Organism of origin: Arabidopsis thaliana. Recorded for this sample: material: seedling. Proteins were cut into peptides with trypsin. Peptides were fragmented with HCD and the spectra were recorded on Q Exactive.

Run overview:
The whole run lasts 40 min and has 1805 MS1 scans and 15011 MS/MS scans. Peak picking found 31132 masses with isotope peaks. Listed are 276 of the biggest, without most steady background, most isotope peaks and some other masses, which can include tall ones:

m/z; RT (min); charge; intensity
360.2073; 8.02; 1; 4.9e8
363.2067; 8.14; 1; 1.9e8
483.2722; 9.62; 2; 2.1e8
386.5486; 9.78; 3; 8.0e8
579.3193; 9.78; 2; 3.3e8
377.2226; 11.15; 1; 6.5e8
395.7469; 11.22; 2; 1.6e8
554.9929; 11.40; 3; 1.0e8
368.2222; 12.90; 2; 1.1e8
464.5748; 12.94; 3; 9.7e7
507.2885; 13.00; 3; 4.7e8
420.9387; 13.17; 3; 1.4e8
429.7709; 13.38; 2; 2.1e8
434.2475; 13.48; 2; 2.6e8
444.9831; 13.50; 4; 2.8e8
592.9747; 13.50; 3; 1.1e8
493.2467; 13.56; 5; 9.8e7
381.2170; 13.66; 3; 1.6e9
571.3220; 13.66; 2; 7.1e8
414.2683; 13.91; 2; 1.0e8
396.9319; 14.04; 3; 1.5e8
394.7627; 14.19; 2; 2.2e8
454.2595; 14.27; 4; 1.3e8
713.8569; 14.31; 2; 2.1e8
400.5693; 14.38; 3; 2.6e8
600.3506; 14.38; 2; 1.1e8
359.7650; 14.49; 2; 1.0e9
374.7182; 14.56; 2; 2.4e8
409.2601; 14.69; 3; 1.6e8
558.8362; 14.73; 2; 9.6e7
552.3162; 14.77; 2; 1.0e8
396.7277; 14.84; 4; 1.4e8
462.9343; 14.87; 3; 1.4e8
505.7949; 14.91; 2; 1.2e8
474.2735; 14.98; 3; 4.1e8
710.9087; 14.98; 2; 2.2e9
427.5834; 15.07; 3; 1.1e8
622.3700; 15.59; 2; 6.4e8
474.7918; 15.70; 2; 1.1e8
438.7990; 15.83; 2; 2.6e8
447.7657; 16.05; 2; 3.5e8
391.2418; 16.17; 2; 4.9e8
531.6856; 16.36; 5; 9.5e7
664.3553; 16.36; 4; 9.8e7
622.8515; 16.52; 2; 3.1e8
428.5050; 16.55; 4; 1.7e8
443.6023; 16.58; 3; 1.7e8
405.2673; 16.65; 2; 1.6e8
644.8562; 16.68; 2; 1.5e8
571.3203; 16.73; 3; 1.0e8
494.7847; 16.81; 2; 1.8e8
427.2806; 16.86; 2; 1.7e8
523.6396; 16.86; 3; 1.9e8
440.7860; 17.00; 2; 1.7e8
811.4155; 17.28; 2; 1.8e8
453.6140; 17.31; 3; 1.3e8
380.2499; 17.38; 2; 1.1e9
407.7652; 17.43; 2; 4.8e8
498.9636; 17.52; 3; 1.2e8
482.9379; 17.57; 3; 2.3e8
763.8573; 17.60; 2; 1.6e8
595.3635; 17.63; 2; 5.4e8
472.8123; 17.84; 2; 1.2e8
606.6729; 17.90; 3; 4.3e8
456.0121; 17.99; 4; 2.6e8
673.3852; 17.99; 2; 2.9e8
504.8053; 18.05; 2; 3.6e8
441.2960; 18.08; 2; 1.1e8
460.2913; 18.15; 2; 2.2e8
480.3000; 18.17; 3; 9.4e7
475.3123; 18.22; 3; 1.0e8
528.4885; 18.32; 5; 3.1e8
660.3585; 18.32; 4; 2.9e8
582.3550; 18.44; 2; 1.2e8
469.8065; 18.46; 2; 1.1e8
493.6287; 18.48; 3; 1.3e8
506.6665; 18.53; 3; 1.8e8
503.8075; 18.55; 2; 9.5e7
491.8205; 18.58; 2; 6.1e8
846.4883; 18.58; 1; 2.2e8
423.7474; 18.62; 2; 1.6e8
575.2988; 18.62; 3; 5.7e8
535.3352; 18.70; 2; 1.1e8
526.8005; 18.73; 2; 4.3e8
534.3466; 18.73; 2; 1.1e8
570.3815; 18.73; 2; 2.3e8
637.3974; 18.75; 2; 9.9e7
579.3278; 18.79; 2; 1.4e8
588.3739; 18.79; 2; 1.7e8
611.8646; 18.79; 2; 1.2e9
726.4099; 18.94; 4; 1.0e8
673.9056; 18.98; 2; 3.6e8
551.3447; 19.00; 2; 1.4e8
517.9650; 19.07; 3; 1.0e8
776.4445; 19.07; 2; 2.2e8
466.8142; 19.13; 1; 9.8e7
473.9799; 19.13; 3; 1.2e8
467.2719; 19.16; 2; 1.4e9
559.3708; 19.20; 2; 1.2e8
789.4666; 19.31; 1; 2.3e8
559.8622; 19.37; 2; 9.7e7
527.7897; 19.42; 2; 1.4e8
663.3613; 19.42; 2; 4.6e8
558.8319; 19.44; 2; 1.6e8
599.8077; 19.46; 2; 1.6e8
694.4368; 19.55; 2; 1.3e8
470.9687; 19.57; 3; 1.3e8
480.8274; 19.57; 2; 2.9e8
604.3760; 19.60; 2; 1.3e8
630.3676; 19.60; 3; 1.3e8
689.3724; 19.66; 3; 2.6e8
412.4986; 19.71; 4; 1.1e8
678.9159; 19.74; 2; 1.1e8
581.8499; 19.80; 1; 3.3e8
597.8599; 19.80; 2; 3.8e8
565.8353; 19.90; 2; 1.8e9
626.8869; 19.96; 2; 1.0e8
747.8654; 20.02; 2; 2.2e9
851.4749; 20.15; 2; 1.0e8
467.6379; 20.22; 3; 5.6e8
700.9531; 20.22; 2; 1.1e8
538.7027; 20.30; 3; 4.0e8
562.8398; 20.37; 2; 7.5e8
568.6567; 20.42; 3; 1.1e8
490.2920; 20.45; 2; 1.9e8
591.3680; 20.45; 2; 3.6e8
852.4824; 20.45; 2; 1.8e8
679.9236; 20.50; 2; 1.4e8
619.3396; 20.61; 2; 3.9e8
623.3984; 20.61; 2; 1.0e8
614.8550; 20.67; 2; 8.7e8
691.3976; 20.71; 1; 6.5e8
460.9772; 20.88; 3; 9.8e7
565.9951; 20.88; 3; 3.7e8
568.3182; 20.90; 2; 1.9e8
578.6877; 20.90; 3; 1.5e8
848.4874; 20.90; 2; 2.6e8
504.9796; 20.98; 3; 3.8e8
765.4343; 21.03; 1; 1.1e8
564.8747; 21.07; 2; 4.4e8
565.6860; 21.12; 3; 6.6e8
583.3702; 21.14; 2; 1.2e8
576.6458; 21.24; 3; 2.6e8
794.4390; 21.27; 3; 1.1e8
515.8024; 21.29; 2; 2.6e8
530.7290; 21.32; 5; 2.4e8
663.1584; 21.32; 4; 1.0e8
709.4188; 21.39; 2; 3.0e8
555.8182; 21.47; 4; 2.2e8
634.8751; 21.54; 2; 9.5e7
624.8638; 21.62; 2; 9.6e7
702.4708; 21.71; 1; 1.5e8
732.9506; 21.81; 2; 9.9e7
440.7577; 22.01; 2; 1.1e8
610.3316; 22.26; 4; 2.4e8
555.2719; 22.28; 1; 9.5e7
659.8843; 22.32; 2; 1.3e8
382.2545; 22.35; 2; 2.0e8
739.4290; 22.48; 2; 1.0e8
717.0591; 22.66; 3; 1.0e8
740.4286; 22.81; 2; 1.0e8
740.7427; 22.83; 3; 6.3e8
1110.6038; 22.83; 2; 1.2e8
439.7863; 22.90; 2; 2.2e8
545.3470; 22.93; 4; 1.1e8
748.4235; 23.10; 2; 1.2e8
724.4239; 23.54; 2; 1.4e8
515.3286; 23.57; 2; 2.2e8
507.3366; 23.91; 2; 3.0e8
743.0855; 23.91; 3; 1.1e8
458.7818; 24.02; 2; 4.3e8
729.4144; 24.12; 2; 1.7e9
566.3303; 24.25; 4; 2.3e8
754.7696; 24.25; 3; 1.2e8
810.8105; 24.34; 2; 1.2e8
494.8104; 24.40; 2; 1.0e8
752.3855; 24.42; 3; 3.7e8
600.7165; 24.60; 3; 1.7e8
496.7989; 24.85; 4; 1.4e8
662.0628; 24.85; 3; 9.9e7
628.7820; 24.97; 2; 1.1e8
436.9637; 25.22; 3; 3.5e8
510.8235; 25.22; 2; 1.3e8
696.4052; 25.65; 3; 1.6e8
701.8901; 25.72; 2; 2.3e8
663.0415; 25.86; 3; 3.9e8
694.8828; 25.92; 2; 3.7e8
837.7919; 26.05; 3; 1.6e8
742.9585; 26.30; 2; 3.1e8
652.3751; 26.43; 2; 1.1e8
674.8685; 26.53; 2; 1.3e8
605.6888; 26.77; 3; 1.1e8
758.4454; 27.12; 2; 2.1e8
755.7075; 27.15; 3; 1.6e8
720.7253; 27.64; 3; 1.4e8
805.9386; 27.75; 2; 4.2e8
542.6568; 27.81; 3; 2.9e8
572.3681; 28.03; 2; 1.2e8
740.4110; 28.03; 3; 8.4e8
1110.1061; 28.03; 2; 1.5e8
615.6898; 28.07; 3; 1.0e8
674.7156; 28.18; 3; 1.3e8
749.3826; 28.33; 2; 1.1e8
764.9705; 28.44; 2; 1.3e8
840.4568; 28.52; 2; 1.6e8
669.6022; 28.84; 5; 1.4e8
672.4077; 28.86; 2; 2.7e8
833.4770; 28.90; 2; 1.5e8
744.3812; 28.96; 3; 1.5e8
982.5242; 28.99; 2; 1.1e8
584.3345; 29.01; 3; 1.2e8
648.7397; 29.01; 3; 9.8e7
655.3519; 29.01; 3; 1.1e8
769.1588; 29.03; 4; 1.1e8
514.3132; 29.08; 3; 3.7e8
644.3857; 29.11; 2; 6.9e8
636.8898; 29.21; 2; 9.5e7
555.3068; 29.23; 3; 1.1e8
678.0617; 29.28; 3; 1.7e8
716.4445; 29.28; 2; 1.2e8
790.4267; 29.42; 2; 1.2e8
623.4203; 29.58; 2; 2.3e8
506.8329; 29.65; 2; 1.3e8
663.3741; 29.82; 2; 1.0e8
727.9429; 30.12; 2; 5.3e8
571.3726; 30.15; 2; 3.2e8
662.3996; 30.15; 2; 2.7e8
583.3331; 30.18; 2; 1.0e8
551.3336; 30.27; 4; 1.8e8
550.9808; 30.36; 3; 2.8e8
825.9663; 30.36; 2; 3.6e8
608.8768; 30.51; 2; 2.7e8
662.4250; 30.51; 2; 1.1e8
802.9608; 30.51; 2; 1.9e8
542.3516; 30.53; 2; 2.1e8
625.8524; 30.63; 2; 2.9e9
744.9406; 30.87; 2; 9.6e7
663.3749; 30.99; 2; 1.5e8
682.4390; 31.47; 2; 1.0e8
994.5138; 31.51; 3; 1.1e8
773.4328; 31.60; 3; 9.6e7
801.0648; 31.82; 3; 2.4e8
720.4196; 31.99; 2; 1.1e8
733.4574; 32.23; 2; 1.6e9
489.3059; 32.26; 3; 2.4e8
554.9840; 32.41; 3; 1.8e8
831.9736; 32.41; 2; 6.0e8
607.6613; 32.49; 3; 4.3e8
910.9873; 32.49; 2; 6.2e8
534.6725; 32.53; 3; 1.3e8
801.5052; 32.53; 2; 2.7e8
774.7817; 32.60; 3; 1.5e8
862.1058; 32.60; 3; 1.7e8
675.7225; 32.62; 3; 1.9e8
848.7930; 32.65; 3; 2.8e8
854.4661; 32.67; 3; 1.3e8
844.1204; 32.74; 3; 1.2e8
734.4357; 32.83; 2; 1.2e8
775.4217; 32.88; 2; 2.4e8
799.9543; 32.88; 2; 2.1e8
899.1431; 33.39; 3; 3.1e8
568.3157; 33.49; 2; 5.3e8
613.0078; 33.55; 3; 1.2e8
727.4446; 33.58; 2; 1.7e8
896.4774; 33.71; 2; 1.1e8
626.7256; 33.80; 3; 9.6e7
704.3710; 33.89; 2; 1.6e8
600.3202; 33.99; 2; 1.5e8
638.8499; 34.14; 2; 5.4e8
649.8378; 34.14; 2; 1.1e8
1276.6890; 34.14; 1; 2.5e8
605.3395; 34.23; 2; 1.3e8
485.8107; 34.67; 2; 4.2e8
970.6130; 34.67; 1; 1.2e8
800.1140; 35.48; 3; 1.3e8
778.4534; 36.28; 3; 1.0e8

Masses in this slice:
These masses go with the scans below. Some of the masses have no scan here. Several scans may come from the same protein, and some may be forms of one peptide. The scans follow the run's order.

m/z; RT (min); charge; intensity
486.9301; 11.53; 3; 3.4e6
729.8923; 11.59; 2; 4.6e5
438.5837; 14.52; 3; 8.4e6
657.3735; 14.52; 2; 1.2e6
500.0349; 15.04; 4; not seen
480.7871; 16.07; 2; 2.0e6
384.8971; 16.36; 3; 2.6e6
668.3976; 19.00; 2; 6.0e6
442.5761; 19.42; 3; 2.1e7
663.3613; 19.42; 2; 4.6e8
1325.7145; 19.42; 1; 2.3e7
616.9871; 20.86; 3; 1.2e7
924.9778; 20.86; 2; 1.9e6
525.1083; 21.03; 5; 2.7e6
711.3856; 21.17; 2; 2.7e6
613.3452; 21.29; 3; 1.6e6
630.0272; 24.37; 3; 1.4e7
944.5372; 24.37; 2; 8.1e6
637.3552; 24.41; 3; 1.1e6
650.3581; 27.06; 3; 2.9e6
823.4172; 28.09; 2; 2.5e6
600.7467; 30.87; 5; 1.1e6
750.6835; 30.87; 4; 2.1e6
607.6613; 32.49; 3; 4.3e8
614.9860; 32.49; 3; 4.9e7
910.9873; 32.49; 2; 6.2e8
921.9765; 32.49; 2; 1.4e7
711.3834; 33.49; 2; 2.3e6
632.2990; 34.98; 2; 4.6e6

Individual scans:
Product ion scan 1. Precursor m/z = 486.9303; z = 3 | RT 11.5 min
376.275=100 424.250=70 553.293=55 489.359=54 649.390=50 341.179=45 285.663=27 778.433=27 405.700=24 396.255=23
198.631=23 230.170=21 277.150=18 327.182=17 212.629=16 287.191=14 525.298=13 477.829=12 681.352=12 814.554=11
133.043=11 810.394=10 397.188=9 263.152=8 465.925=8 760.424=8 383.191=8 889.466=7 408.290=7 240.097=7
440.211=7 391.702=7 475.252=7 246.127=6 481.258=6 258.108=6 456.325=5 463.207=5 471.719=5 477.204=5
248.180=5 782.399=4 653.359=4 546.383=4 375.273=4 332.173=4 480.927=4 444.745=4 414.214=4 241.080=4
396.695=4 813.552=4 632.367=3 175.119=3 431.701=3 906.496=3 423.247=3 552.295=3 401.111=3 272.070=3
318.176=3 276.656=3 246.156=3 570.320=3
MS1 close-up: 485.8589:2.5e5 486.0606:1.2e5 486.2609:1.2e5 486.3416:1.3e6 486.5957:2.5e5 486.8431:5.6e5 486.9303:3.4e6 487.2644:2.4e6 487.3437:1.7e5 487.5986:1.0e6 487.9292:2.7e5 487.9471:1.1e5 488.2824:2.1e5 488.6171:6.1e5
Peaks accounted for: 376.275 is y1, 489.359 is y2, 649.390 is y3, 778.433 is y4, 906.496 is y5, 287.191 is b1, 424.250 is b2, 212.629 is b2++, 553.293 is b3, 277.150 is b3++, 681.352 is b4, 341.179 is b4++, 810.394 is b5, 405.700 is b5++, 632.367 is y3-NH3, 760.424 is y4-H2O, 889.466 is y5-NH3, 444.745 is y5-H2O++, 332.173 is b4-H2O++, 396.695 is b5-H2O++, 397.188 is b5-NH3++, 477.204 is b6-NH3++, 396.255 is a2, 525.298 is a3, 653.359 is a4, 782.399 is a5, 480.927 is precursor-H2O+++, 481.258 is precursor-NH3+++, 240.097 is internal-EQ-H2O, 258.108 is internal-EQ, 133.043 is immonium C(cam), 230.170 is tag ion
Sequence: [TMT6plex]-GHEQEC[Carbamidomethyl]IK[TMT6plex] (prob. 0.99)
Source protein: Mitochondrial inner membrane protease ATP23 (ATP23, Q9SRP6)

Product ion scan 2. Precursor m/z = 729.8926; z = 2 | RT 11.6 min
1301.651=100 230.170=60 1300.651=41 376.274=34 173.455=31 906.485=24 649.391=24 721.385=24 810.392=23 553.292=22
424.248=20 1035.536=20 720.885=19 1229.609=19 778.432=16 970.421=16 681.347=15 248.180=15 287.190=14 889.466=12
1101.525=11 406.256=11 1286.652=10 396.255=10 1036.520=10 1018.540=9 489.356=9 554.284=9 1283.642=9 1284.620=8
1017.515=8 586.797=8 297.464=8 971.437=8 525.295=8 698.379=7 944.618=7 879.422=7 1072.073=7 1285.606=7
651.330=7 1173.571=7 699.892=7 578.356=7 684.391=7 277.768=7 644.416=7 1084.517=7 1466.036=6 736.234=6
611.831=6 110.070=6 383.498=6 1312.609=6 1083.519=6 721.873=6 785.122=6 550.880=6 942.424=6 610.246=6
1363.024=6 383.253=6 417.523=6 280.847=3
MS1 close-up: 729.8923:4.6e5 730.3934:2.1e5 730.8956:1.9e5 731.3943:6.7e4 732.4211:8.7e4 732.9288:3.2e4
The same neutral mass as scan 1, at another charge and at about the same time. Recurring here: scan 1's b3, b4, b5, y1, y2, y3, y4 and y5.
Peaks accounted for: 376.274 is y1, 489.356 is y2, 649.391 is y3, 778.432 is y4, 906.485 is y5, 1035.536 is y6, 586.797 is y7++, 287.190 is b1, 424.248 is b2, 553.292 is b3, 681.347 is b4, 810.392 is b5, 970.421 is b6, 1083.519 is b7, 889.466 is y5-NH3, 1017.515 is y6-H2O, 396.255 is a2, 525.295 is a3, 942.424 is a6, 720.885 is precursor-H2O++, 721.385 is precursor-NH3++, 110.070 is immonium H, 230.170 is tag ion, 1084.517 is b7 isotope
Sequence: [TMT6plex]-GHEQEC[Carbamidomethyl]IK[TMT6plex] (prob. 0.99)
Source protein: Mitochondrial inner membrane protease ATP23 (ATP23, Q9SRP6)

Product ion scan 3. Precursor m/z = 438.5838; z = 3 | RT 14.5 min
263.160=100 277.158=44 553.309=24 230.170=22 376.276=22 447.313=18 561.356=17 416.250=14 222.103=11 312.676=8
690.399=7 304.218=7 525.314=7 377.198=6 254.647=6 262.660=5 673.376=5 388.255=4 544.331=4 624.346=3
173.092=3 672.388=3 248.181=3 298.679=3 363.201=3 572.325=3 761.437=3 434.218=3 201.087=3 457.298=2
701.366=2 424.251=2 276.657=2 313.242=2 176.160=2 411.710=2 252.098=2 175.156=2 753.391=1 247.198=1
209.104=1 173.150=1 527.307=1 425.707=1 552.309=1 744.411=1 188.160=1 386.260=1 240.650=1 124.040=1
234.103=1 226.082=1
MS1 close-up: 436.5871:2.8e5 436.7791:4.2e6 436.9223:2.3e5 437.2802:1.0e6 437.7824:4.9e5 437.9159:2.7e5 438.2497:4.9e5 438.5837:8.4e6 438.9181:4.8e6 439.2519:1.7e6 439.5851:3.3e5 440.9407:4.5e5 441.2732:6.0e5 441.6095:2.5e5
Peaks accounted for: 376.276 is y1, 447.313 is y2, 561.356 is y3, 690.399 is y4, 761.437 is y5, 416.250 is b1, 553.309 is b2, 277.158 is b2++, 624.346 is b3, 312.676 is b3++, 753.391 is b4, 377.198 is b4++, 434.218 is b5++, 544.331 is y3-NH3, 672.388 is y4-H2O, 673.376 is y4-NH3, 744.411 is y5-NH3, 425.707 is b5-NH3++, 388.255 is a1, 525.314 is a2, 173.092 is internal-AE-CO, 201.087 is internal-AE, 209.104 is internal-HA, 230.170 is tag ion
Sequence: [TMT6plex]-WHAENAK[TMT6plex] (prob. 0.99)
Source protein: Probable sucrose-phosphatase 2 (SPP2, Q9SJ66)

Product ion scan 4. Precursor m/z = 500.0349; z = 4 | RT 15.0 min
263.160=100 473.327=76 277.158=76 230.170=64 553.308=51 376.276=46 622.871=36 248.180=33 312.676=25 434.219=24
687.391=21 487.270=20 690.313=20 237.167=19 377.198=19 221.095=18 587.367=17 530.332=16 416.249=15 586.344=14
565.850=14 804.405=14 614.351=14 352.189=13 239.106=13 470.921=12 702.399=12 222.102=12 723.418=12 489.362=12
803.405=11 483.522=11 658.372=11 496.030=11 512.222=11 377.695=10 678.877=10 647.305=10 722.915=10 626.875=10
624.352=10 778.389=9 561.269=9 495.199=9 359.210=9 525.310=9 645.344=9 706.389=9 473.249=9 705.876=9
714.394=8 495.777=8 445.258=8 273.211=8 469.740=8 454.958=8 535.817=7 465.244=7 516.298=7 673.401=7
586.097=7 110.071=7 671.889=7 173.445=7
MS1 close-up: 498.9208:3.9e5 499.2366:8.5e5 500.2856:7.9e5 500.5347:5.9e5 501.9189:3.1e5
Compared with scan 3, this peptide measures about 683.38 Da heavier. The peaks in common include scan 3's b1, b2, b2++, b3, b3++, b4++, b5++ and y1.
Peaks accounted for: 376.276 is y1, 473.327 is y2, 237.167 is y2++, 587.367 is y3, 702.399 is y4, 530.332 is y5++, 565.850 is y6++, 622.871 is y7++, 687.391 is y8++, 722.915 is y9++, 416.249 is b1, 553.308 is b2, 277.158 is b2++, 624.352 is b3, 312.676 is b3++, 377.198 is b4++, 434.219 is b5++, 469.740 is b6++, 705.876 is b8++, 470.921 is b8+++, 678.877 is y8-NH3++, 714.394 is y9-NH3++, 525.310 is a2, 495.777 is precursor-NH3++++, 658.372 is internal-NAK[TMT6plex]D, 110.071 is immonium H, 230.170 is tag ion, 496.030 is precursor-NH3++++ isotope, 723.418 is y9++ isotope
Sequence: [TMT6plex]-WHAENAK[TMT6plex]DNPK[TMT6plex] (prob. 0.99)
Source protein: Probable sucrose-phosphatase 2 (SPP2, Q9SJ66)

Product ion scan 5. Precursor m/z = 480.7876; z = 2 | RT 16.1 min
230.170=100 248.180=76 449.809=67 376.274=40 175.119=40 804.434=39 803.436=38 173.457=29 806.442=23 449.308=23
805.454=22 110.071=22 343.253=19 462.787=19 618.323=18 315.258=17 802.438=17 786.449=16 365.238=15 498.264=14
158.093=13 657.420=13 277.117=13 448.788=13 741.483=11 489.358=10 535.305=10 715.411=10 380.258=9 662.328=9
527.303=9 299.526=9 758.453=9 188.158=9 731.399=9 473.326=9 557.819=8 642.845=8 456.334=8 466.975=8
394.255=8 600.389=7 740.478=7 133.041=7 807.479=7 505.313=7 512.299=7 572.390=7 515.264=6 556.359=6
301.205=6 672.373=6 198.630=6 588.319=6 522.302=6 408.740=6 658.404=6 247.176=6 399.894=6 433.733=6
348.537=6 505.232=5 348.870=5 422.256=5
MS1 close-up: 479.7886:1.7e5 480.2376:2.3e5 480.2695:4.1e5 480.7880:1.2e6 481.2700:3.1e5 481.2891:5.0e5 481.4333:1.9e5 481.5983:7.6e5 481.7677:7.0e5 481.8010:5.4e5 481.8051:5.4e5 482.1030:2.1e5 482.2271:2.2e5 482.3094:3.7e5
Peaks accounted for: 175.119 is y1, 505.232 is y5, 618.323 is y6, 343.253 is b1, 456.334 is b2, 600.389 is b4, 657.420 is b5, 786.449 is b6, 158.093 is y1-NH3, 315.258 is a1, 758.453 is a6, 230.170 is tag ion
Sequence: [TMT6plex]-IIGSGER (prob. 0.65)
Source protein: hypothetical protein (AN1_LOCUS13912, A0A654FA73), if the peptide is right

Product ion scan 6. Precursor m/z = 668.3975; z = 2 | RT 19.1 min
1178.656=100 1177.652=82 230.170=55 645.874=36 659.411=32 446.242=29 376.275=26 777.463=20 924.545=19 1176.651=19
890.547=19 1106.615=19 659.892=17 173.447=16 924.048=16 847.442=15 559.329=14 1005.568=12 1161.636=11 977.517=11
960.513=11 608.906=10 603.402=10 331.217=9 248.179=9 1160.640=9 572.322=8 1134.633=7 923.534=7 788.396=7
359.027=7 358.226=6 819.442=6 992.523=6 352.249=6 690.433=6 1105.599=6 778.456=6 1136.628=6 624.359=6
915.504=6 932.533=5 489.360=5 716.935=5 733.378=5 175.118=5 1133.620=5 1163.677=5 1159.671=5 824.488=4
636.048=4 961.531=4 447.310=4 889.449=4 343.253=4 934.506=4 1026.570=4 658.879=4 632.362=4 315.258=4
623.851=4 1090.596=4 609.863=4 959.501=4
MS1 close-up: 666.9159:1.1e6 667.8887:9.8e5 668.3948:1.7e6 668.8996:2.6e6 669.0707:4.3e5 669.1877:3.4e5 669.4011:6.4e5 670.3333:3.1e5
Peaks accounted for: 376.275 is y1, 489.360 is y2, 603.402 is y3, 690.433 is y4, 777.463 is y5, 890.547 is y6, 1005.568 is y7, 331.217 is b1, 446.242 is b2, 559.329 is b3, 847.442 is b6, 960.513 is b7, 819.442 is a6, 659.892 is precursor-NH3++, 230.170 is tag ion
Sequence: [TMT6plex]-TDISSNIK[TMT6plex] (prob. 0.99)
Source protein: ABC transporter B family member 26, chloroplastic (ABCB26, Q8RY46)

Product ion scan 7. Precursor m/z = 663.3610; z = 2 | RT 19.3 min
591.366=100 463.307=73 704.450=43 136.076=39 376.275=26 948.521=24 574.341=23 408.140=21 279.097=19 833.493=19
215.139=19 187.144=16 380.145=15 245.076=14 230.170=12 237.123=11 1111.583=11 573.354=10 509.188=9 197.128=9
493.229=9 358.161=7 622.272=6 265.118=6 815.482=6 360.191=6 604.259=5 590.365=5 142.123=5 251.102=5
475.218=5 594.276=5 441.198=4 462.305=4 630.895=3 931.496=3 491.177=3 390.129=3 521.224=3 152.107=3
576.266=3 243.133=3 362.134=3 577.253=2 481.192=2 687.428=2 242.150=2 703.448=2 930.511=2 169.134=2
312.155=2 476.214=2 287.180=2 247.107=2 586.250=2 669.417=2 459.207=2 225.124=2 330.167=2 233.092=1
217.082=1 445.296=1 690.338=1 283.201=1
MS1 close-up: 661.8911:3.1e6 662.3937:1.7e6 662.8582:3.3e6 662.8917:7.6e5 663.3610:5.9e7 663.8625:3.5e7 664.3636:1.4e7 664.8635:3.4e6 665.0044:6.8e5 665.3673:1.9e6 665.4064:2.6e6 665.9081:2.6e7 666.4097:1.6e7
Peaks accounted for: 376.275 is y1, 463.307 is y2, 591.366 is y3, 704.450 is y4, 833.493 is y5, 948.521 is y6, 1111.583 is y7, 215.139 is b2, 493.229 is b4, 622.272 is b5, 445.296 is y2-H2O, 573.354 is y3-H2O, 574.341 is y3-NH3, 687.428 is y4-NH3, 815.482 is y5-H2O, 930.511 is y6-H2O, 931.496 is y6-NH3, 197.128 is b2-H2O, 360.191 is b3-H2O, 475.218 is b4-H2O, 604.259 is b5-H2O, 187.144 is a2, 594.276 is a5, 217.082 is internal-DE-CO, 225.124 is internal-EI-H2O, 237.123 is internal-TY-CO, 242.150 is internal-IQ, 243.133 is internal-EI, 245.076 is internal-DE, 247.107 is internal-TY-H2O, 251.102 is internal-YD-CO, 265.118 is internal-TY, 279.097 is internal-YD, 358.161 is internal-DEI, 362.134 is internal-TYD-H2O, 380.145 is internal-TYD, 390.129 is internal-YDE-H2O, 408.140 is internal-YDE, 509.188 is internal-TYDE, 521.224 is internal-YDEI, 136.076 is immonium Y, 230.170 is tag ion
Sequence: LTYDEIQSK[TMT6plex] (prob. 0.99)
Source protein: Oxygen-evolving enhancer protein 1-1, chloroplastic (PSBO1, P23321) (or a close relative)

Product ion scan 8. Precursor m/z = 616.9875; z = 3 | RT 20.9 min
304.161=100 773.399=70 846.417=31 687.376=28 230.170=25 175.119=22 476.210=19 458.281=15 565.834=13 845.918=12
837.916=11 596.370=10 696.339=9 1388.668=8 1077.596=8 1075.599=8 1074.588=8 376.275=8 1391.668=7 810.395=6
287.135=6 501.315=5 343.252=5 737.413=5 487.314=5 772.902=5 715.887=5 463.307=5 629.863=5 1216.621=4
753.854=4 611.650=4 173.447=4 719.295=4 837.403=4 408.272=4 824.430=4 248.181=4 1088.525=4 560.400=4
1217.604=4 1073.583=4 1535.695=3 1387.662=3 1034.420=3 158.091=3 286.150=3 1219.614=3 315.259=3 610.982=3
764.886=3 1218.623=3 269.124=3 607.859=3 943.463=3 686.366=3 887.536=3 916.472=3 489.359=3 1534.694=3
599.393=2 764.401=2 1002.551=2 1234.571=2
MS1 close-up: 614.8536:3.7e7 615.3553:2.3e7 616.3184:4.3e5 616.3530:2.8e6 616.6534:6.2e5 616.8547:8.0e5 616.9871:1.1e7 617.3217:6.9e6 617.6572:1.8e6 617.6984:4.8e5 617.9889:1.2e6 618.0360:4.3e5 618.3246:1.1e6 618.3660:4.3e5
Peaks accounted for: 175.119 is y1, 304.161 is y2, 476.210 is y4, 719.295 is y6, 1034.420 is y8, 1391.668 is y9, 696.339 is y9++, 753.854 is y10++, 343.252 is b1, 458.281 is b2, 408.272 is b3++, 501.315 is b4++, 565.834 is b5++, 629.863 is b6++, 687.376 is b7++, 715.887 is b8++, 773.399 is b9++, 837.916 is b10++, 158.091 is y1-NH3, 286.150 is y2-H2O, 287.135 is y2-NH3, 764.401 is b9-H2O++, 764.886 is b9-NH3++, 315.259 is a1, 610.982 is precursor-H2O+++, 230.170 is tag ion
Sequence: [TMT6plex]-LDK[TMT6plex]WEQDGDER (prob. 0.99)
Source protein: Probable sucrose-phosphatase 2 (SPP2, Q9SJ66)

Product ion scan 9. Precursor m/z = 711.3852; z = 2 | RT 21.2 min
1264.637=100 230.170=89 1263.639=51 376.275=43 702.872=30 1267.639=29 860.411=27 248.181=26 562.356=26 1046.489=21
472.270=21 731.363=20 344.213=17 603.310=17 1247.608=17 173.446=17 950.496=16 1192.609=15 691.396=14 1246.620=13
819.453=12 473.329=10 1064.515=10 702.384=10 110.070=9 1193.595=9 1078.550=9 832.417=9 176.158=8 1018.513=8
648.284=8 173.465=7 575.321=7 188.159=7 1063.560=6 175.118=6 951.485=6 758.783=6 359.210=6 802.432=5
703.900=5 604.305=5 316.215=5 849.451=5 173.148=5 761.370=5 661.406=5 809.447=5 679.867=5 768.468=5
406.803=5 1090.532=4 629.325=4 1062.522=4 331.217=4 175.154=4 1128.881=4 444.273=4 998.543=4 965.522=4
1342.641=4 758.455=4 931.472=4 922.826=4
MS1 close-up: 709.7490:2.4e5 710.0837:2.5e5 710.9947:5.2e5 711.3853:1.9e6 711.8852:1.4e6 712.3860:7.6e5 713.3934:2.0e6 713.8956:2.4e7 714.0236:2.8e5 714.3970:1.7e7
Peaks accounted for: 376.275 is y1, 562.356 is y2, 691.396 is y3, 819.453 is y4, 950.496 is y5, 1078.550 is y6, 344.213 is b1, 472.270 is b2, 603.310 is b3, 731.363 is b4, 860.411 is b5, 1046.489 is b6, 802.432 is y4-NH3, 316.215 is a1, 444.273 is a2, 575.321 is a3, 832.417 is a5, 702.384 is precursor-H2O++, 702.872 is precursor-NH3++, 230.170 is tag ion
Sequence: [TMT6plex]-NQMQEWK[TMT6plex] (prob. 0.99)
Source protein: NO-associated protein 1, chloroplastic/mitochondrial (NOA1, Q66GP9)

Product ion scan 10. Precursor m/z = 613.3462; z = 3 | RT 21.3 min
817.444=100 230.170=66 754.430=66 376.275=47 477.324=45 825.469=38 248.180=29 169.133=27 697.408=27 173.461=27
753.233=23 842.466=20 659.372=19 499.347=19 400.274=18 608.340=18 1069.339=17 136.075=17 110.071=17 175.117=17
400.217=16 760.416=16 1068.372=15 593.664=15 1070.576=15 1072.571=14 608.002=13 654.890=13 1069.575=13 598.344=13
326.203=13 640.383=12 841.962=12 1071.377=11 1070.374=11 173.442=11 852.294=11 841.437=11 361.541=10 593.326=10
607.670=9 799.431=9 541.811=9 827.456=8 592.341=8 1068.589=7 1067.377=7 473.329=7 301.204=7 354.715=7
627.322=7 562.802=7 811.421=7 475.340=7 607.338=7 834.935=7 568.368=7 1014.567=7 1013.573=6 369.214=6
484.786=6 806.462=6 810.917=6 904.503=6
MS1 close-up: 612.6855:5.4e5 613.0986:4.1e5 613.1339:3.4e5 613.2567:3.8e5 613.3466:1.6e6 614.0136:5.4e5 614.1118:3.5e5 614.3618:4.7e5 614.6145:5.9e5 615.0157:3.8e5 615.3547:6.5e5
Peaks accounted for: 376.275 is y1, 477.324 is y2, 640.383 is y3, 697.408 is y4, 754.430 is y5, 825.469 is y6, 301.204 is b1, 400.274 is b2, 499.347 is b3, 659.372 is b4, 760.416 is b5, 817.444 is b6, 1013.573 is b8, 799.431 is b6-H2O, 607.338 is precursor-H2O+++, 607.670 is precursor-NH3+++, 136.075 is immonium Y, 230.170 is tag ion, 608.002 is precursor-NH3+++ isotope, 608.340 is precursor-NH3+++ 2nd isotope, 1014.567 is b8 isotope
Sequence: [TMT6plex]-AVVC[Carbamidomethyl]TGPVAGGYTK[TMT6plex] (prob. 0.99)
Source protein: Mitochondrial inner membrane protease ATP23 (ATP23, Q9SRP6)

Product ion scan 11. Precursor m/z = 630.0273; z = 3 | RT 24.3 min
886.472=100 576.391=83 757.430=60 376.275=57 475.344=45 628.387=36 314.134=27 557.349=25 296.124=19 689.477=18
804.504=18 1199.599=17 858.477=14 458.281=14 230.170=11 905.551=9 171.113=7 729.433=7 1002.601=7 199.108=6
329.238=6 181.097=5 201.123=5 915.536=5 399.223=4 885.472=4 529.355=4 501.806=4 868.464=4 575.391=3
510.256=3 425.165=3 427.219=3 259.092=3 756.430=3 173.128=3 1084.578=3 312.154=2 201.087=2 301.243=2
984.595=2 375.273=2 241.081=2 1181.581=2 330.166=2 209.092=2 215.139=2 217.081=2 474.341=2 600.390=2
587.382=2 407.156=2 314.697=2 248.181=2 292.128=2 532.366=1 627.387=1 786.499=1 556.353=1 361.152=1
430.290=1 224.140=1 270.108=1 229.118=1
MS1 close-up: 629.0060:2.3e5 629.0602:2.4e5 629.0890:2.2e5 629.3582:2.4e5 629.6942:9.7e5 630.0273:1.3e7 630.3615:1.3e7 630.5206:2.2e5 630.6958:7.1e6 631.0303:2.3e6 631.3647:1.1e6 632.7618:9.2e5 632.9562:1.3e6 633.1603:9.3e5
Peaks accounted for: 376.275 is y1, 475.344 is y2, 576.391 is y3, 689.477 is y4, 804.504 is y5, 905.551 is y6, 1002.601 is y7, 501.806 is y7++, 329.238 is b1, 458.281 is b2, 557.349 is b3, 628.387 is b4, 757.430 is b5, 886.472 is b6, 1084.578 is b8, 1199.599 is b9, 786.499 is y5-H2O, 984.595 is y7-H2O, 868.464 is b6-H2O, 1181.581 is b9-H2O, 301.243 is a1, 430.290 is a2, 529.355 is a3, 600.390 is a4, 729.433 is a5, 858.477 is a6, 171.113 is internal-VA, 173.128 is internal-TV-CO, 181.097 is internal-PT-H2O, 199.108 is internal-PT, 201.087 is internal-AE, 201.123 is internal-TV, 215.139 is internal-IT, 217.081 is internal-TD, 229.118 is internal-EV, 241.081 is internal-EE-H2O, 259.092 is internal-EE, 296.124 is internal-PTD-H2O, 312.154 is internal-TDI-H2O, 314.134 is internal-PTD, 330.166 is internal-TDI, 427.219 is internal-PTDI, 230.170 is tag ion
Sequence: [TMT6plex]-VEVAEEPTDITVK[TMT6plex] (prob. 0.99)
Source protein: Nucleic acid-binding, OB-fold-like protein (At1g10590, Q9XIJ0)

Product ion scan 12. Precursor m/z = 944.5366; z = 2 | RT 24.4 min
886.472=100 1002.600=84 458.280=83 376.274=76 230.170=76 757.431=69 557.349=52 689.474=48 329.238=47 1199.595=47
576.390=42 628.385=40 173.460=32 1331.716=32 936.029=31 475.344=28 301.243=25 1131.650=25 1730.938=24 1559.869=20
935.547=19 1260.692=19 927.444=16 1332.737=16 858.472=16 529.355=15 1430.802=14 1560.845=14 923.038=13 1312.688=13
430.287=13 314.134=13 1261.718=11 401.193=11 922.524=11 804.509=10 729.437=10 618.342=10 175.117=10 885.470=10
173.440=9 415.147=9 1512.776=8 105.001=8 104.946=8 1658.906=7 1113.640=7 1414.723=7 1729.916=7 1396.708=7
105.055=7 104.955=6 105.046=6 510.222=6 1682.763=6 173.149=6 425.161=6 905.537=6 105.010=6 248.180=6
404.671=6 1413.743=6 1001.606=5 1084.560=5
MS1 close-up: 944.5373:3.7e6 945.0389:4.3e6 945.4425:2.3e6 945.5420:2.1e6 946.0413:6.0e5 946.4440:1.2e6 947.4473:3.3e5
Same neutral mass as scan 11, at another charge and at about the same time. Recurring here: that scan's b9, y1, y2, y3, y4, y5, y6 and y7.
Peaks accounted for: 376.274 is y1, 475.344 is y2, 576.390 is y3, 689.474 is y4, 804.509 is y5, 905.537 is y6, 1002.600 is y7, 1131.650 is y8, 1260.692 is y9, 1331.716 is y10, 1430.802 is y11, 329.238 is b1, 458.280 is b2, 557.349 is b3, 628.385 is b4, 757.431 is b5, 886.472 is b6, 1084.560 is b8, 1199.595 is b9, 1312.688 is b10, 1413.743 is b11, 1512.776 is b12, 1113.640 is y8-H2O, 301.243 is a1, 430.287 is a2, 529.355 is a3, 729.437 is a5, 858.472 is a6, 935.547 is precursor-H2O++, 936.029 is precursor-NH3++, 314.134 is internal-PTD, 230.170 is tag ion
Sequence: [TMT6plex]-VEVAEEPTDITVK[TMT6plex] (prob. 0.99)
Source protein: Nucleic acid-binding, OB-fold-like protein (At1g10590, Q9XIJ0)

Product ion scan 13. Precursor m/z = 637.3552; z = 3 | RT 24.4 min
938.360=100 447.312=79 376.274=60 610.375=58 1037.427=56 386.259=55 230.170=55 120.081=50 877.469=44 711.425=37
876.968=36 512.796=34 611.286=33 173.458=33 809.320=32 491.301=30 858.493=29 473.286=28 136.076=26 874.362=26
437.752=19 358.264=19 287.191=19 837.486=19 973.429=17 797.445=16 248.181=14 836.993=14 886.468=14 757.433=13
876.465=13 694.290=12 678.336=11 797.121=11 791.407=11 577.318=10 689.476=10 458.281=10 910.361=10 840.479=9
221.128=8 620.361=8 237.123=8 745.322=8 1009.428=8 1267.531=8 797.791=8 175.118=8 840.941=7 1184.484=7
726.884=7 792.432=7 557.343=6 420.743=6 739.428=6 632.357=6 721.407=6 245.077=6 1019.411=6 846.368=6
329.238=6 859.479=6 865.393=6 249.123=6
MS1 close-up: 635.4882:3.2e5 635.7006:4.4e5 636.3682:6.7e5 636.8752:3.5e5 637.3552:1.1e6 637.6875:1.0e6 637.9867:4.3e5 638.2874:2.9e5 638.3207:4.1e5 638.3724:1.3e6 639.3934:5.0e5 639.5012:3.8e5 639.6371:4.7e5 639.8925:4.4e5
Relative to scan 11, this peptide measures about 21.98 Da heavier. Recurring here: scan 11's b1, b2, b3, b5, b6, y1 and y4. Shifted by that mass, divided by the ion's charge: that scan's y7++ to 512.796.
Peaks accounted for: 376.274 is y1, 689.476 is y4, 512.796 is y7++, 577.318 is y8++, 726.884 is y11++, 791.407 is y12++, 329.238 is b1, 458.281 is b2, 557.343 is b3, 757.433 is b5, 886.468 is b6, 358.264 is y1-H2O, 610.375 is b4-H2O, 739.428 is b5-H2O, 230.170 is tag ion
Sequence: [TMT6plex]-VEVAEEPTDITVK[TMT6plex] and a sodium ion in place of a proton (+21.982 Da), position not fixed by the fragments (prob. 0.90)
Source protein: Nucleic acid-binding, OB-fold-like protein (At1g10590, Q9XIJ0)

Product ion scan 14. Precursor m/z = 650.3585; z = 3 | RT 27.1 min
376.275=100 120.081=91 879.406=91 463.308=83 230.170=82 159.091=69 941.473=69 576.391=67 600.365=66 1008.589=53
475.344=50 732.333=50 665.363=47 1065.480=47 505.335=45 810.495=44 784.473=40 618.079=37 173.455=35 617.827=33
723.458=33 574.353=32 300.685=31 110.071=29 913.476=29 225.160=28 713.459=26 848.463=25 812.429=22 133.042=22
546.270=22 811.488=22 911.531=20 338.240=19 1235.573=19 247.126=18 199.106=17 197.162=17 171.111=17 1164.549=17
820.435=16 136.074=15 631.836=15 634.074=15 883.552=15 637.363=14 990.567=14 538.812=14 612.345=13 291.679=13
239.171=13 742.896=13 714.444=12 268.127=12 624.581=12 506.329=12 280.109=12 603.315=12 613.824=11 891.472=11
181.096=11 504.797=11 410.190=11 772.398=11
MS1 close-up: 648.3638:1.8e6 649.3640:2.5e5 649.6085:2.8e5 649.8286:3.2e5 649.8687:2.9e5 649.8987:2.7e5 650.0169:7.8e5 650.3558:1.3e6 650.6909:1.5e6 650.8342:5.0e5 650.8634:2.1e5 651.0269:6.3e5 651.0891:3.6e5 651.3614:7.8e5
Peaks accounted for: 376.275 is y1, 475.344 is y2, 576.391 is y3, 723.458 is y4, 810.495 is y5, 911.531 is y6, 1008.589 is y7, 504.797 is y7++, 505.335 is b2, 665.363 is b3, 812.429 is b4, 941.473 is b5, 637.363 is a3, 913.476 is a5, 120.081 is immonium F, 133.042 is immonium C(cam), 230.170 is tag ion
Sequence: K[TMT6plex]FC[Carbamidomethyl]FEPTSFTVK[TMT6plex] (prob. 0.95)
Source protein: Oxygen-evolving enhancer protein 1-1, chloroplastic (PSBO1, P23321) (or a close relative)

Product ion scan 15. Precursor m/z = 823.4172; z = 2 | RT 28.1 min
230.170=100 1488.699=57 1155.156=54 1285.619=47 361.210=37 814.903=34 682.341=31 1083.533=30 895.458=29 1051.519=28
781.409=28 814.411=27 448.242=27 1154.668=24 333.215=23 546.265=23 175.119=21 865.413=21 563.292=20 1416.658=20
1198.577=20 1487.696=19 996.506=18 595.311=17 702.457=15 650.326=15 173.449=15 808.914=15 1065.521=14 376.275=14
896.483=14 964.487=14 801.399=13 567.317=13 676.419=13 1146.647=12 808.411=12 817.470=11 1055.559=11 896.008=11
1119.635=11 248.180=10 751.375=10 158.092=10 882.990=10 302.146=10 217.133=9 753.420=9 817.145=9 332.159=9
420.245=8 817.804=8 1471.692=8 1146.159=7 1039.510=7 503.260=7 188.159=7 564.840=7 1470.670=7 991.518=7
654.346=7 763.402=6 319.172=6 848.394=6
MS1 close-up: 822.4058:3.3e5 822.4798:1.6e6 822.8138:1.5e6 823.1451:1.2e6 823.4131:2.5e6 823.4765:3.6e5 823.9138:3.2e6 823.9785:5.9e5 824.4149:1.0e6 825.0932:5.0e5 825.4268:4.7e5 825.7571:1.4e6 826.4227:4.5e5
Peaks accounted for: 175.119 is y1, 319.172 is y3, 563.292 is y5, 650.326 is y6, 751.375 is y7, 865.413 is y8, 964.487 is y9, 1051.519 is y10, 1198.577 is y11, 1285.619 is y12, 361.210 is b1, 448.242 is b2, 595.311 is b3, 682.341 is b4, 781.409 is b5, 895.458 is b6, 996.506 is b7, 1083.533 is b8, 1471.692 is b12, 158.092 is y1-NH3, 302.146 is y3-NH3, 546.265 is y5-NH3, 848.394 is y8-NH3, 763.402 is b5-H2O, 1065.521 is b8-H2O, 333.215 is a1, 420.245 is a2, 567.317 is a3, 654.346 is a4, 753.420 is a5, 814.411 is precursor-H2O++, 814.903 is precursor-NH3++, 332.159 is internal-SPF, 230.170 is tag ion
Sequence: [TMT6plex]-MSFSVNTSPFSGR (prob. 0.99)
Source protein: Putative elongation factor TypA-like SVR3, chloroplastic (SVR3, F4K410)

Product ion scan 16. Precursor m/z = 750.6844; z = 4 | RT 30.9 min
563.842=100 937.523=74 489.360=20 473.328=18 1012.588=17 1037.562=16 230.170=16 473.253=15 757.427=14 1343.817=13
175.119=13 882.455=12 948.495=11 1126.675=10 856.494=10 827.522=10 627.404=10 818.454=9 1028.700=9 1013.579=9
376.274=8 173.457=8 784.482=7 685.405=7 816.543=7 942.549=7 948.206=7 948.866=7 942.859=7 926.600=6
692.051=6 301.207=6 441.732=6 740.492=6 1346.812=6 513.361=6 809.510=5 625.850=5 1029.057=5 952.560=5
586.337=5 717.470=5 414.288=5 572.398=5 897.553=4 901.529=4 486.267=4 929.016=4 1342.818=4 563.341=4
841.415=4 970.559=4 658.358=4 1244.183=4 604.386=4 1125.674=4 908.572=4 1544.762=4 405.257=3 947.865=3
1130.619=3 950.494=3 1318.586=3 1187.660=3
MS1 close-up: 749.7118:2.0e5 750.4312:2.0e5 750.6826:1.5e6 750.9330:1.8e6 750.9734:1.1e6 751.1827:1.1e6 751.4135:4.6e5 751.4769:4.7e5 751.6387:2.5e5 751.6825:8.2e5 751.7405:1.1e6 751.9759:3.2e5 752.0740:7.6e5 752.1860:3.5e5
Peaks accounted for: 175.119 is y1, 486.267 is y4, 1126.675 is y8, 563.842 is y8++, 1037.562 is y16++, 692.051 is y16+++, 1130.619 is y18++, 1244.183 is y20++, 301.207 is b1, 414.288 is b2, 513.361 is b3, 627.404 is b4, 740.492 is b5, 827.522 is b6, 926.600 is b7, 937.523 is b15++, 942.549 is b22+++, 1012.588 is y7-NH3, 1029.057 is y16-NH3++, 809.510 is b6-H2O, 908.572 is b7-H2O, 929.016 is b15-NH3++, 230.170 is tag ion
Sequence: [TMT6plex]-ALVNLSVPFSFRPTDPSVK[TMT6plex]PVDR (prob. 0.90)
Source protein: soluble epoxide hydrolase (AT9943_LOCUS7772, A0A7G2EFD3)
Probably co-isolated: [TMT6plex]-AGDLVVIDLK[TMT6plex] (2+), giving 376.274 is y1, 473.253 is b3, 489.360 is y2, 586.337 is b4, 604.386 is y3, 685.405 is b5, 717.470 is y4, 784.482 is b6, 816.543 is y5, 1028.700 is y7, 1125.674 is b9

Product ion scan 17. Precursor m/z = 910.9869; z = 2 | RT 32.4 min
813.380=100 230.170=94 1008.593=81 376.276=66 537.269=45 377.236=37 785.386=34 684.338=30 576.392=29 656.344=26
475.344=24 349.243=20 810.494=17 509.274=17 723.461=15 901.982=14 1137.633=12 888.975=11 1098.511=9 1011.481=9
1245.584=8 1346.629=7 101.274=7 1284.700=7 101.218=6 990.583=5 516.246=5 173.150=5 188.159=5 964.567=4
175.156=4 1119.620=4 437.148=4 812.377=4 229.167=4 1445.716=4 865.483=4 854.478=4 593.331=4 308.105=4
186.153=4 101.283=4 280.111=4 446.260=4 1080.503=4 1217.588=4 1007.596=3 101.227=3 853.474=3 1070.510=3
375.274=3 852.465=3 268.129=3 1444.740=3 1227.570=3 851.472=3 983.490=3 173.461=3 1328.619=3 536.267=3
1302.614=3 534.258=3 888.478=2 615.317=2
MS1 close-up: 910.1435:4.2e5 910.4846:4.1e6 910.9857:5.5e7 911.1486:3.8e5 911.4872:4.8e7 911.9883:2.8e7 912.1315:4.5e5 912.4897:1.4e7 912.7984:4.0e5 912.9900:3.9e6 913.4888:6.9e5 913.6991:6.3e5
Against scan 14, this peptide measures about 128.09 Da lighter. Shared peaks include that scan's y1, y2, y3, y4, y5 and y7. Shifted by that mass: that scan's b2 to 377.236 (b1 here), b3 to 537.269 (b2 here), b4 to 684.338 (b3 here), b5 to 813.380 (b4 here).
Peaks accounted for: 376.276 is y1, 475.344 is y2, 576.392 is y3, 723.461 is y4, 810.494 is y5, 1008.593 is y7, 1137.633 is y8, 1284.700 is y9, 1444.740 is y10, 377.236 is b1, 537.269 is b2, 684.338 is b3, 813.380 is b4, 1011.481 is b6, 1098.511 is b7, 1245.584 is b8, 1346.629 is b9, 990.583 is y7-H2O, 1119.620 is y8-H2O, 1080.503 is b7-H2O, 1227.570 is b8-H2O, 1328.619 is b9-H2O, 349.243 is a1, 509.274 is a2, 656.344 is a3, 785.386 is a4, 983.490 is a6, 1217.588 is a8, 901.982 is precursor-H2O++, 280.111 is internal-C[Carbamidomethyl]F-CO, 308.105 is internal-C[Carbamidomethyl]F, 437.148 is internal-C[Carbamidomethyl]FE, 534.258 is internal-PTSFT, 230.170 is tag ion
Sequence: [TMT6plex]-FC[Carbamidomethyl]FEPTSFTVK[TMT6plex] (prob. 0.99)
Source protein: Oxygen-evolving enhancer protein 1-1, chloroplastic (PSBO1, P23321) (or a close relative)

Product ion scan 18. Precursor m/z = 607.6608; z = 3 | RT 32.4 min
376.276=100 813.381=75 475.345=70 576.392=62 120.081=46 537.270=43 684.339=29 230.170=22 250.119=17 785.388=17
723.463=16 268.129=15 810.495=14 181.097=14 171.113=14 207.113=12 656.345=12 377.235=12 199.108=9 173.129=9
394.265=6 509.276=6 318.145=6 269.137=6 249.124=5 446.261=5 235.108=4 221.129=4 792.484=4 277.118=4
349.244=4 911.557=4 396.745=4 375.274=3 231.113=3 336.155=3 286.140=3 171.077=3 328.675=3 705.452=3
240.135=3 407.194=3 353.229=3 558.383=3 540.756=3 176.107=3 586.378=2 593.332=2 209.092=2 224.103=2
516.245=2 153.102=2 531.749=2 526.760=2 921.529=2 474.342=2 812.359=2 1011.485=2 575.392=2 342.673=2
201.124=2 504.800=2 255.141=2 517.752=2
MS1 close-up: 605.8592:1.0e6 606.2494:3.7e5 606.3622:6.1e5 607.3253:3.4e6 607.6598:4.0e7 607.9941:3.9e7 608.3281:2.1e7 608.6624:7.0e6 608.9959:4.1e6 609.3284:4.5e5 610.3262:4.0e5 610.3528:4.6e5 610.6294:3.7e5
Same neutral mass as scan 17, in a different charge state and at about the same time. The peaks in common include scan 17's b3, b4, b6, y1, y2, y3, y4 and y5.
Peaks accounted for: 376.276 is y1, 475.345 is y2, 576.392 is y3, 723.463 is y4, 810.495 is y5, 504.800 is y7++, 377.235 is b1, 537.270 is b2, 684.339 is b3, 813.381 is b4, 1011.485 is b6, 558.383 is y3-H2O, 705.452 is y4-H2O, 353.229 is y4-H2O++, 792.484 is y5-H2O, 396.745 is y5-H2O++, 349.244 is a1, 509.276 is a2, 656.345 is a3, 785.388 is a4, 171.113 is internal-PT-CO, 173.129 is internal-TV-CO, 181.097 is internal-PT-H2O, 199.108 is internal-PT, 201.124 is internal-TV, 207.113 is internal-SF-CO, 221.129 is internal-FT-CO, 231.113 is internal-FT-H2O, 235.108 is internal-SF, 249.124 is internal-FT, 268.129 is internal-PTS-H2O, 277.118 is internal-FE, 286.140 is internal-PTS, 318.145 is internal-TSF-H2O, 336.155 is internal-TSF, 120.081 is immonium F, 230.170 is tag ion
Sequence: [TMT6plex]-FC[Carbamidomethyl]FEPTSFTVK[TMT6plex] (prob. 0.99)
Source protein: Oxygen-evolving enhancer protein 1-1, chloroplastic (PSBO1, P23321) (or a close relative)

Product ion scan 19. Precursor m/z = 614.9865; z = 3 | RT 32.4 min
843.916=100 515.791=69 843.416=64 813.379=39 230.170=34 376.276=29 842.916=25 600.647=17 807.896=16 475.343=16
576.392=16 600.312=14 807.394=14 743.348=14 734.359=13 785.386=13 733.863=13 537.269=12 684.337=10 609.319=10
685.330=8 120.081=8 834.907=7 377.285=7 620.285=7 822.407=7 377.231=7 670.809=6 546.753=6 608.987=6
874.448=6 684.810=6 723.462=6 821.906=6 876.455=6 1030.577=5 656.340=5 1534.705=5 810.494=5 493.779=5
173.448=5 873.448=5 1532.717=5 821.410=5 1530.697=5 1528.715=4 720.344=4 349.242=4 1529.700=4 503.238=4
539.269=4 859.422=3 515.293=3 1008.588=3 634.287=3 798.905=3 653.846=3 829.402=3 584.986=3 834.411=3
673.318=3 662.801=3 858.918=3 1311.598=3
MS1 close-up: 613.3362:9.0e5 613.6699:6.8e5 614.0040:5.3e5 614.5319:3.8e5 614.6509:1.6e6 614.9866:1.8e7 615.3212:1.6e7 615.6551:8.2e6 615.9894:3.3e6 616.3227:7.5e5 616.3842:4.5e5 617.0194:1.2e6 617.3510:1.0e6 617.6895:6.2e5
Peaks accounted for: none
Sequence: unassigned

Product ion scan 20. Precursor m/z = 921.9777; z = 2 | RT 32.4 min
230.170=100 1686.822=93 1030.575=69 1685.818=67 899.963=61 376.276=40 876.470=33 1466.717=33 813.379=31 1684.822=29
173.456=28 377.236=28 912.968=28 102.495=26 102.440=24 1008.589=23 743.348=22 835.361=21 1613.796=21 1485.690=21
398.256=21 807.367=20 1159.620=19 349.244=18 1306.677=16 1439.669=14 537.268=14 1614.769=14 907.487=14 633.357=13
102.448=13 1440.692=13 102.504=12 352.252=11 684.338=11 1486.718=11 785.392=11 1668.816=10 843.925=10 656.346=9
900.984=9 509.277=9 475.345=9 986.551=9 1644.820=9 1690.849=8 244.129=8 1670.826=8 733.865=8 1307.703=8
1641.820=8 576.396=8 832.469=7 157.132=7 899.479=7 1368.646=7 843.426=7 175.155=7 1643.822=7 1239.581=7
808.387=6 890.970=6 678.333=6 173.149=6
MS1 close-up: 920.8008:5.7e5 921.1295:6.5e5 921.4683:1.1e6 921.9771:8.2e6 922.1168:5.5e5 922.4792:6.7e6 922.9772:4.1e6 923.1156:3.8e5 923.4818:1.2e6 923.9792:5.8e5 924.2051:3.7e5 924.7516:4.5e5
Against scan 18, the neutral mass is about 21.98 Da heavier. Recurring here: scan 18's b1, b2, b3, y1, y2 and y3. Shifted by that mass: that scan's b4 to 835.361.
Peaks accounted for: 376.276 is y1, 475.345 is y2, 576.396 is y3, 1008.589 is y7, 1159.620 is y8, 1306.677 is y9, 1466.717 is y10, 733.865 is y10++, 377.236 is b1, 537.268 is b2, 684.338 is b3, 835.361 is b4, 349.244 is a1, 509.277 is a2, 656.346 is a3, 807.367 is a4, 912.968 is precursor-H2O++, 230.170 is tag ion
Sequence: [TMT6plex]-FC[Carbamidomethyl]FEPTSFTVK[TMT6plex] + a sodium ion in place of a proton (+21.982 Da) (site open) (prob. 0.90)
Source protein: Oxygen-evolving enhancer protein 1-1, chloroplastic (PSBO1, P23321) (or a close relative)

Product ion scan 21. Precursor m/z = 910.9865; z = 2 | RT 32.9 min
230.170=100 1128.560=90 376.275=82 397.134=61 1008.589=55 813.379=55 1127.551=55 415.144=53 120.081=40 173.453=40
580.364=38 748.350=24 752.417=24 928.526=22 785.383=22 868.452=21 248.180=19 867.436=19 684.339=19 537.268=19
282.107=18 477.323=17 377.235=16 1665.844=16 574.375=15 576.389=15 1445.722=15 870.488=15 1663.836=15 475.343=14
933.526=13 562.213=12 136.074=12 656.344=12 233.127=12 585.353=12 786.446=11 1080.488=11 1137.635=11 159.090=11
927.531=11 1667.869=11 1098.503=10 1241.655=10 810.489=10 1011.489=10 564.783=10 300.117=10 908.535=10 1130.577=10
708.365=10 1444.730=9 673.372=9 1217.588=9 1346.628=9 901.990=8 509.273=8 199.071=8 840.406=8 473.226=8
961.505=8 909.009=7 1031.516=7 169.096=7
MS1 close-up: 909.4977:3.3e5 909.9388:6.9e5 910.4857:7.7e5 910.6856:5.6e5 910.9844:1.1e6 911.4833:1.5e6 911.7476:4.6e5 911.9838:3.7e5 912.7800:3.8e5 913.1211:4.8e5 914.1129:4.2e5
Same precursor as scan 17. Recurring here: scan 17's b9, y1, y2, y3, y5, y7, y8 and y10.
Peaks accounted for: 376.275 is y1, 475.343 is y2, 576.389 is y3, 810.489 is y5, 1008.589 is y7, 1137.635 is y8, 1444.730 is y10, 377.235 is b1, 537.268 is b2, 684.339 is b3, 813.379 is b4, 1098.503 is b7, 1346.628 is b9, 509.273 is a2, 656.344 is a3, 785.383 is a4, 120.081 is immonium F, 230.170 is tag ion, 1445.722 is y10 isotope
Sequence: [TMT6plex]-FC[Carbamidomethyl]FEPTSFTVK[TMT6plex] (prob. 0.99)
Source protein: Oxygen-evolving enhancer protein 1-1, chloroplastic (PSBO1, P23321) (or a close relative)

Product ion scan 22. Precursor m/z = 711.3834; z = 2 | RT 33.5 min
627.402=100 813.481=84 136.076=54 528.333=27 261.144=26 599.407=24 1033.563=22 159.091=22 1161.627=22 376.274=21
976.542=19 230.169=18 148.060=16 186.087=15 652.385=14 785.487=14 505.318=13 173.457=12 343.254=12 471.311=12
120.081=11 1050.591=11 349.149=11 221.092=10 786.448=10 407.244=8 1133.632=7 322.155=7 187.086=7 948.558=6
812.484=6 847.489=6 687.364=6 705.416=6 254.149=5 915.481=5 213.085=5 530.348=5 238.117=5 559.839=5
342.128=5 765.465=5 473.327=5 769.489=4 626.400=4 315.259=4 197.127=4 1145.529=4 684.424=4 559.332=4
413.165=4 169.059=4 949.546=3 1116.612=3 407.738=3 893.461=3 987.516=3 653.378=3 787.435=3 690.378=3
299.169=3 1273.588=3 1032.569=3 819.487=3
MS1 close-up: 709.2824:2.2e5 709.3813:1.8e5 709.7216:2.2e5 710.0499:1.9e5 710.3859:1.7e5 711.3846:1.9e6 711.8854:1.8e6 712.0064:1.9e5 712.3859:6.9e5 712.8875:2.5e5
Peaks accounted for: 148.060 is y1, 261.144 is y2, 343.254 is b1, 471.311 is b2, 528.333 is b3, 627.402 is b4, 813.481 is b5, 976.542 is b6, 1033.563 is b7, 1161.627 is b8, 315.259 is a1, 599.407 is a4, 785.487 is a5, 1133.632 is a8, 186.087 is internal-QG, 221.092 is internal-YG, 299.169 is internal-GQL, 349.149 is internal-YGQ, 136.076 is immonium Y, 159.091 is immonium W, 230.169 is tag ion
Sequence: [TMT6plex]-IQGVWYGQLE (prob. 0.50); or [TMT6plex]-IQGVWYGQIE (prob. 0.50)
The I/L forms fit the peaks equally well.
Source protein: Oxygen-evolving enhancer protein 1-1, chloroplastic (PSBO1, P23321) (or a close relative)

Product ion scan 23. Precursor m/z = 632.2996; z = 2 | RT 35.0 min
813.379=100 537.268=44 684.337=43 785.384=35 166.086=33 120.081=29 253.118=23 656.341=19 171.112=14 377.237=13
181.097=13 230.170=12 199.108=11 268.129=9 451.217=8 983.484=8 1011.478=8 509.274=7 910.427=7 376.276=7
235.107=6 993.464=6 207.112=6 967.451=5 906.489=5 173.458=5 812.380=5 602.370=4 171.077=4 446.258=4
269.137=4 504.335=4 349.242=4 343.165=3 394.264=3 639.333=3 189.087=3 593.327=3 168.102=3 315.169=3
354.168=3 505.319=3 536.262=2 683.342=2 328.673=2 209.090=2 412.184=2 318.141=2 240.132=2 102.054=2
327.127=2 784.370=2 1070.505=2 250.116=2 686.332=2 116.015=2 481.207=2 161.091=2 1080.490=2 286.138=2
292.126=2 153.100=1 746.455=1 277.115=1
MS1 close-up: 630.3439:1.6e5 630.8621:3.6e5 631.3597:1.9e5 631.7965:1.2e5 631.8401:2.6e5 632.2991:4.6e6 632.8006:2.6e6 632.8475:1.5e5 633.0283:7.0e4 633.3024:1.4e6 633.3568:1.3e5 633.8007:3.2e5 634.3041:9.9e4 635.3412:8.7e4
Compared with scan 21, this peptide measures about 557.37 Da lighter. Recurring here: scan 21's b1, b2, b3 and b4. Moved by the same mass: that scan's y5 to 253.118 (y2 here), y7 to 451.217 (y4 here).
Peaks accounted for: 166.086 is y1, 253.118 is y2, 354.168 is y3, 451.217 is y4, 377.237 is b1, 537.268 is b2, 684.337 is b3, 813.379 is b4, 910.427 is b5, 1011.478 is b6, 235.107 is y2-H2O, 993.464 is b6-H2O, 1080.490 is b7-H2O, 349.242 is a1, 509.274 is a2, 656.341 is a3, 785.384 is a4, 983.484 is a6, 161.091 is internal-TS-CO, 171.077 is internal-TS-H2O, 171.112 is internal-PT-CO, 181.097 is internal-PT-H2O, 189.087 is internal-TS, 199.108 is internal-PT, 268.129 is internal-PTS-H2O, 277.115 is internal-FE, 286.138 is internal-PTS, 102.054 is immonium E, 120.081 is immonium F, 230.170 is tag ion
Sequence: [TMT6plex]-FC[Carbamidomethyl]FEPTSF (prob. 0.99)
Source protein: Oxygen-evolving enhancer protein 1-1, chloroplastic (PSBO1, P23321) (or a close relative)

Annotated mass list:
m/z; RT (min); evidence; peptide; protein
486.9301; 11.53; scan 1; [TMT6plex]-GHEQEC[Carbamidomethyl]IK[TMT6plex]; ATP23
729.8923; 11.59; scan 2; [TMT6plex]-GHEQEC[Carbamidomethyl]IK[TMT6plex]; ATP23
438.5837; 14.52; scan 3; [TMT6plex]-WHAENAK[TMT6plex]; SPP2
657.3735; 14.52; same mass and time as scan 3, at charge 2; [TMT6plex]-WHAENAK[TMT6plex]; SPP2
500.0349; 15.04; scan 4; [TMT6plex]-WHAENAK[TMT6plex]DNPK[TMT6plex]; SPP2
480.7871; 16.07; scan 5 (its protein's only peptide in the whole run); [TMT6plex]-IIGSGER (uncertain); hypothetical protein (A0A654FA73), if the peptide is right (rests on one peptide)
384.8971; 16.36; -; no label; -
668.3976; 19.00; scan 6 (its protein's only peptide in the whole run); [TMT6plex]-TDISSNIK[TMT6plex]; ABCB26 (rests on one peptide)
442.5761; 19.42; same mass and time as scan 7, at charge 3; LTYDEIQSK[TMT6plex]; PSBO1 (or a close relative)
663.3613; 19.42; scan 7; LTYDEIQSK[TMT6plex]; PSBO1 (or a close relative)
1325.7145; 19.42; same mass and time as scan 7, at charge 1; LTYDEIQSK[TMT6plex]; PSBO1 (or a close relative)
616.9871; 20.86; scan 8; [TMT6plex]-LDK[TMT6plex]WEQDGDER; SPP2
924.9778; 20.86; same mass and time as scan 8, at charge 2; [TMT6plex]-LDK[TMT6plex]WEQDGDER; SPP2
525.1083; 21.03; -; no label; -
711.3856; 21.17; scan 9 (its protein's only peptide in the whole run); [TMT6plex]-NQMQEWK[TMT6plex]; NOA1 (rests on one peptide)
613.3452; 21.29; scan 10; [TMT6plex]-AVVC[Carbamidomethyl]TGPVAGGYTK[TMT6plex]; ATP23
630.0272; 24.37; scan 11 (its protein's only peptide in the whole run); [TMT6plex]-VEVAEEPTDITVK[TMT6plex]; Nucleic acid-binding, OB-fold-like protein (Q9XIJ0) (rests on one peptide)
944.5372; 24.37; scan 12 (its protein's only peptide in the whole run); [TMT6plex]-VEVAEEPTDITVK[TMT6plex]; Nucleic acid-binding, OB-fold-like protein (Q9XIJ0) (rests on one peptide)
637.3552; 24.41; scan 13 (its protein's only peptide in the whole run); [TMT6plex]-VEVAEEPTDITVK[TMT6plex] plus a sodium ion in place of a proton (+21.982 Da), site not determined; Nucleic acid-binding, OB-fold-like protein (Q9XIJ0) (rests on one peptide)
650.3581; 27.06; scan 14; K[TMT6plex]FC[Carbamidomethyl]FEPTSFTVK[TMT6plex]; PSBO1 (or a close relative)
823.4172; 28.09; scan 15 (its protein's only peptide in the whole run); [TMT6plex]-MSFSVNTSPFSGR; SVR3 (rests on one peptide)
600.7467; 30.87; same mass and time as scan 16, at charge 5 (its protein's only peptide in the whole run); [TMT6plex]-ALVNLSVPFSFRPTDPSVK[TMT6plex]PVDR; soluble epoxide hydrolase (A0A7G2EFD3) (rests on one peptide)
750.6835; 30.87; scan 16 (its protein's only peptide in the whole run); [TMT6plex]-ALVNLSVPFSFRPTDPSVK[TMT6plex]PVDR; soluble epoxide hydrolase (A0A7G2EFD3) (rests on one peptide)
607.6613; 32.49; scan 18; [TMT6plex]-FC[Carbamidomethyl]FEPTSFTVK[TMT6plex]; PSBO1 (or a close relative)
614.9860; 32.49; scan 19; no label; -
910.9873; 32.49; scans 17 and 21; [TMT6plex]-FC[Carbamidomethyl]FEPTSFTVK[TMT6plex]; PSBO1 (or a close relative)
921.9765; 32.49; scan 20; [TMT6plex]-FC[Carbamidomethyl]FEPTSFTVK[TMT6plex] with a sodium ion in place of a proton (+21.982 Da) (unlocalised); PSBO1 (or a close relative)
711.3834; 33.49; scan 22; [TMT6plex]-IQGVWYGQLE (I or L uncertain); PSBO1 (or a close relative)
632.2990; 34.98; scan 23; [TMT6plex]-FC[Carbamidomethyl]FEPTSF; PSBO1 (or a close relative)

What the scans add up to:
- Scans 1, 2 and 10: 2 peptides of Mitochondrial inner membrane protease ATP23 (ATP23, Q9SRP6). These scans cover residues 60-73 and 147-154 of its 194 residues.
- Scans 3, 4 and 8: 3 peptides of Probable sucrose-phosphatase 2 (SPP2, Q9SJ66). These scans cover residues 230-240 and 372-382 of its 422 residues.
- Scans 7, 14, 17, 18, 20, 21, 22 and 23: 5 peptides of Oxygen-evolving enhancer protein 1-1, chloroplastic (PSBO1, P23321). These scans cover residues 92-100, 135-146 and 323-332 of its 332 residues. Each could also come from a close relative.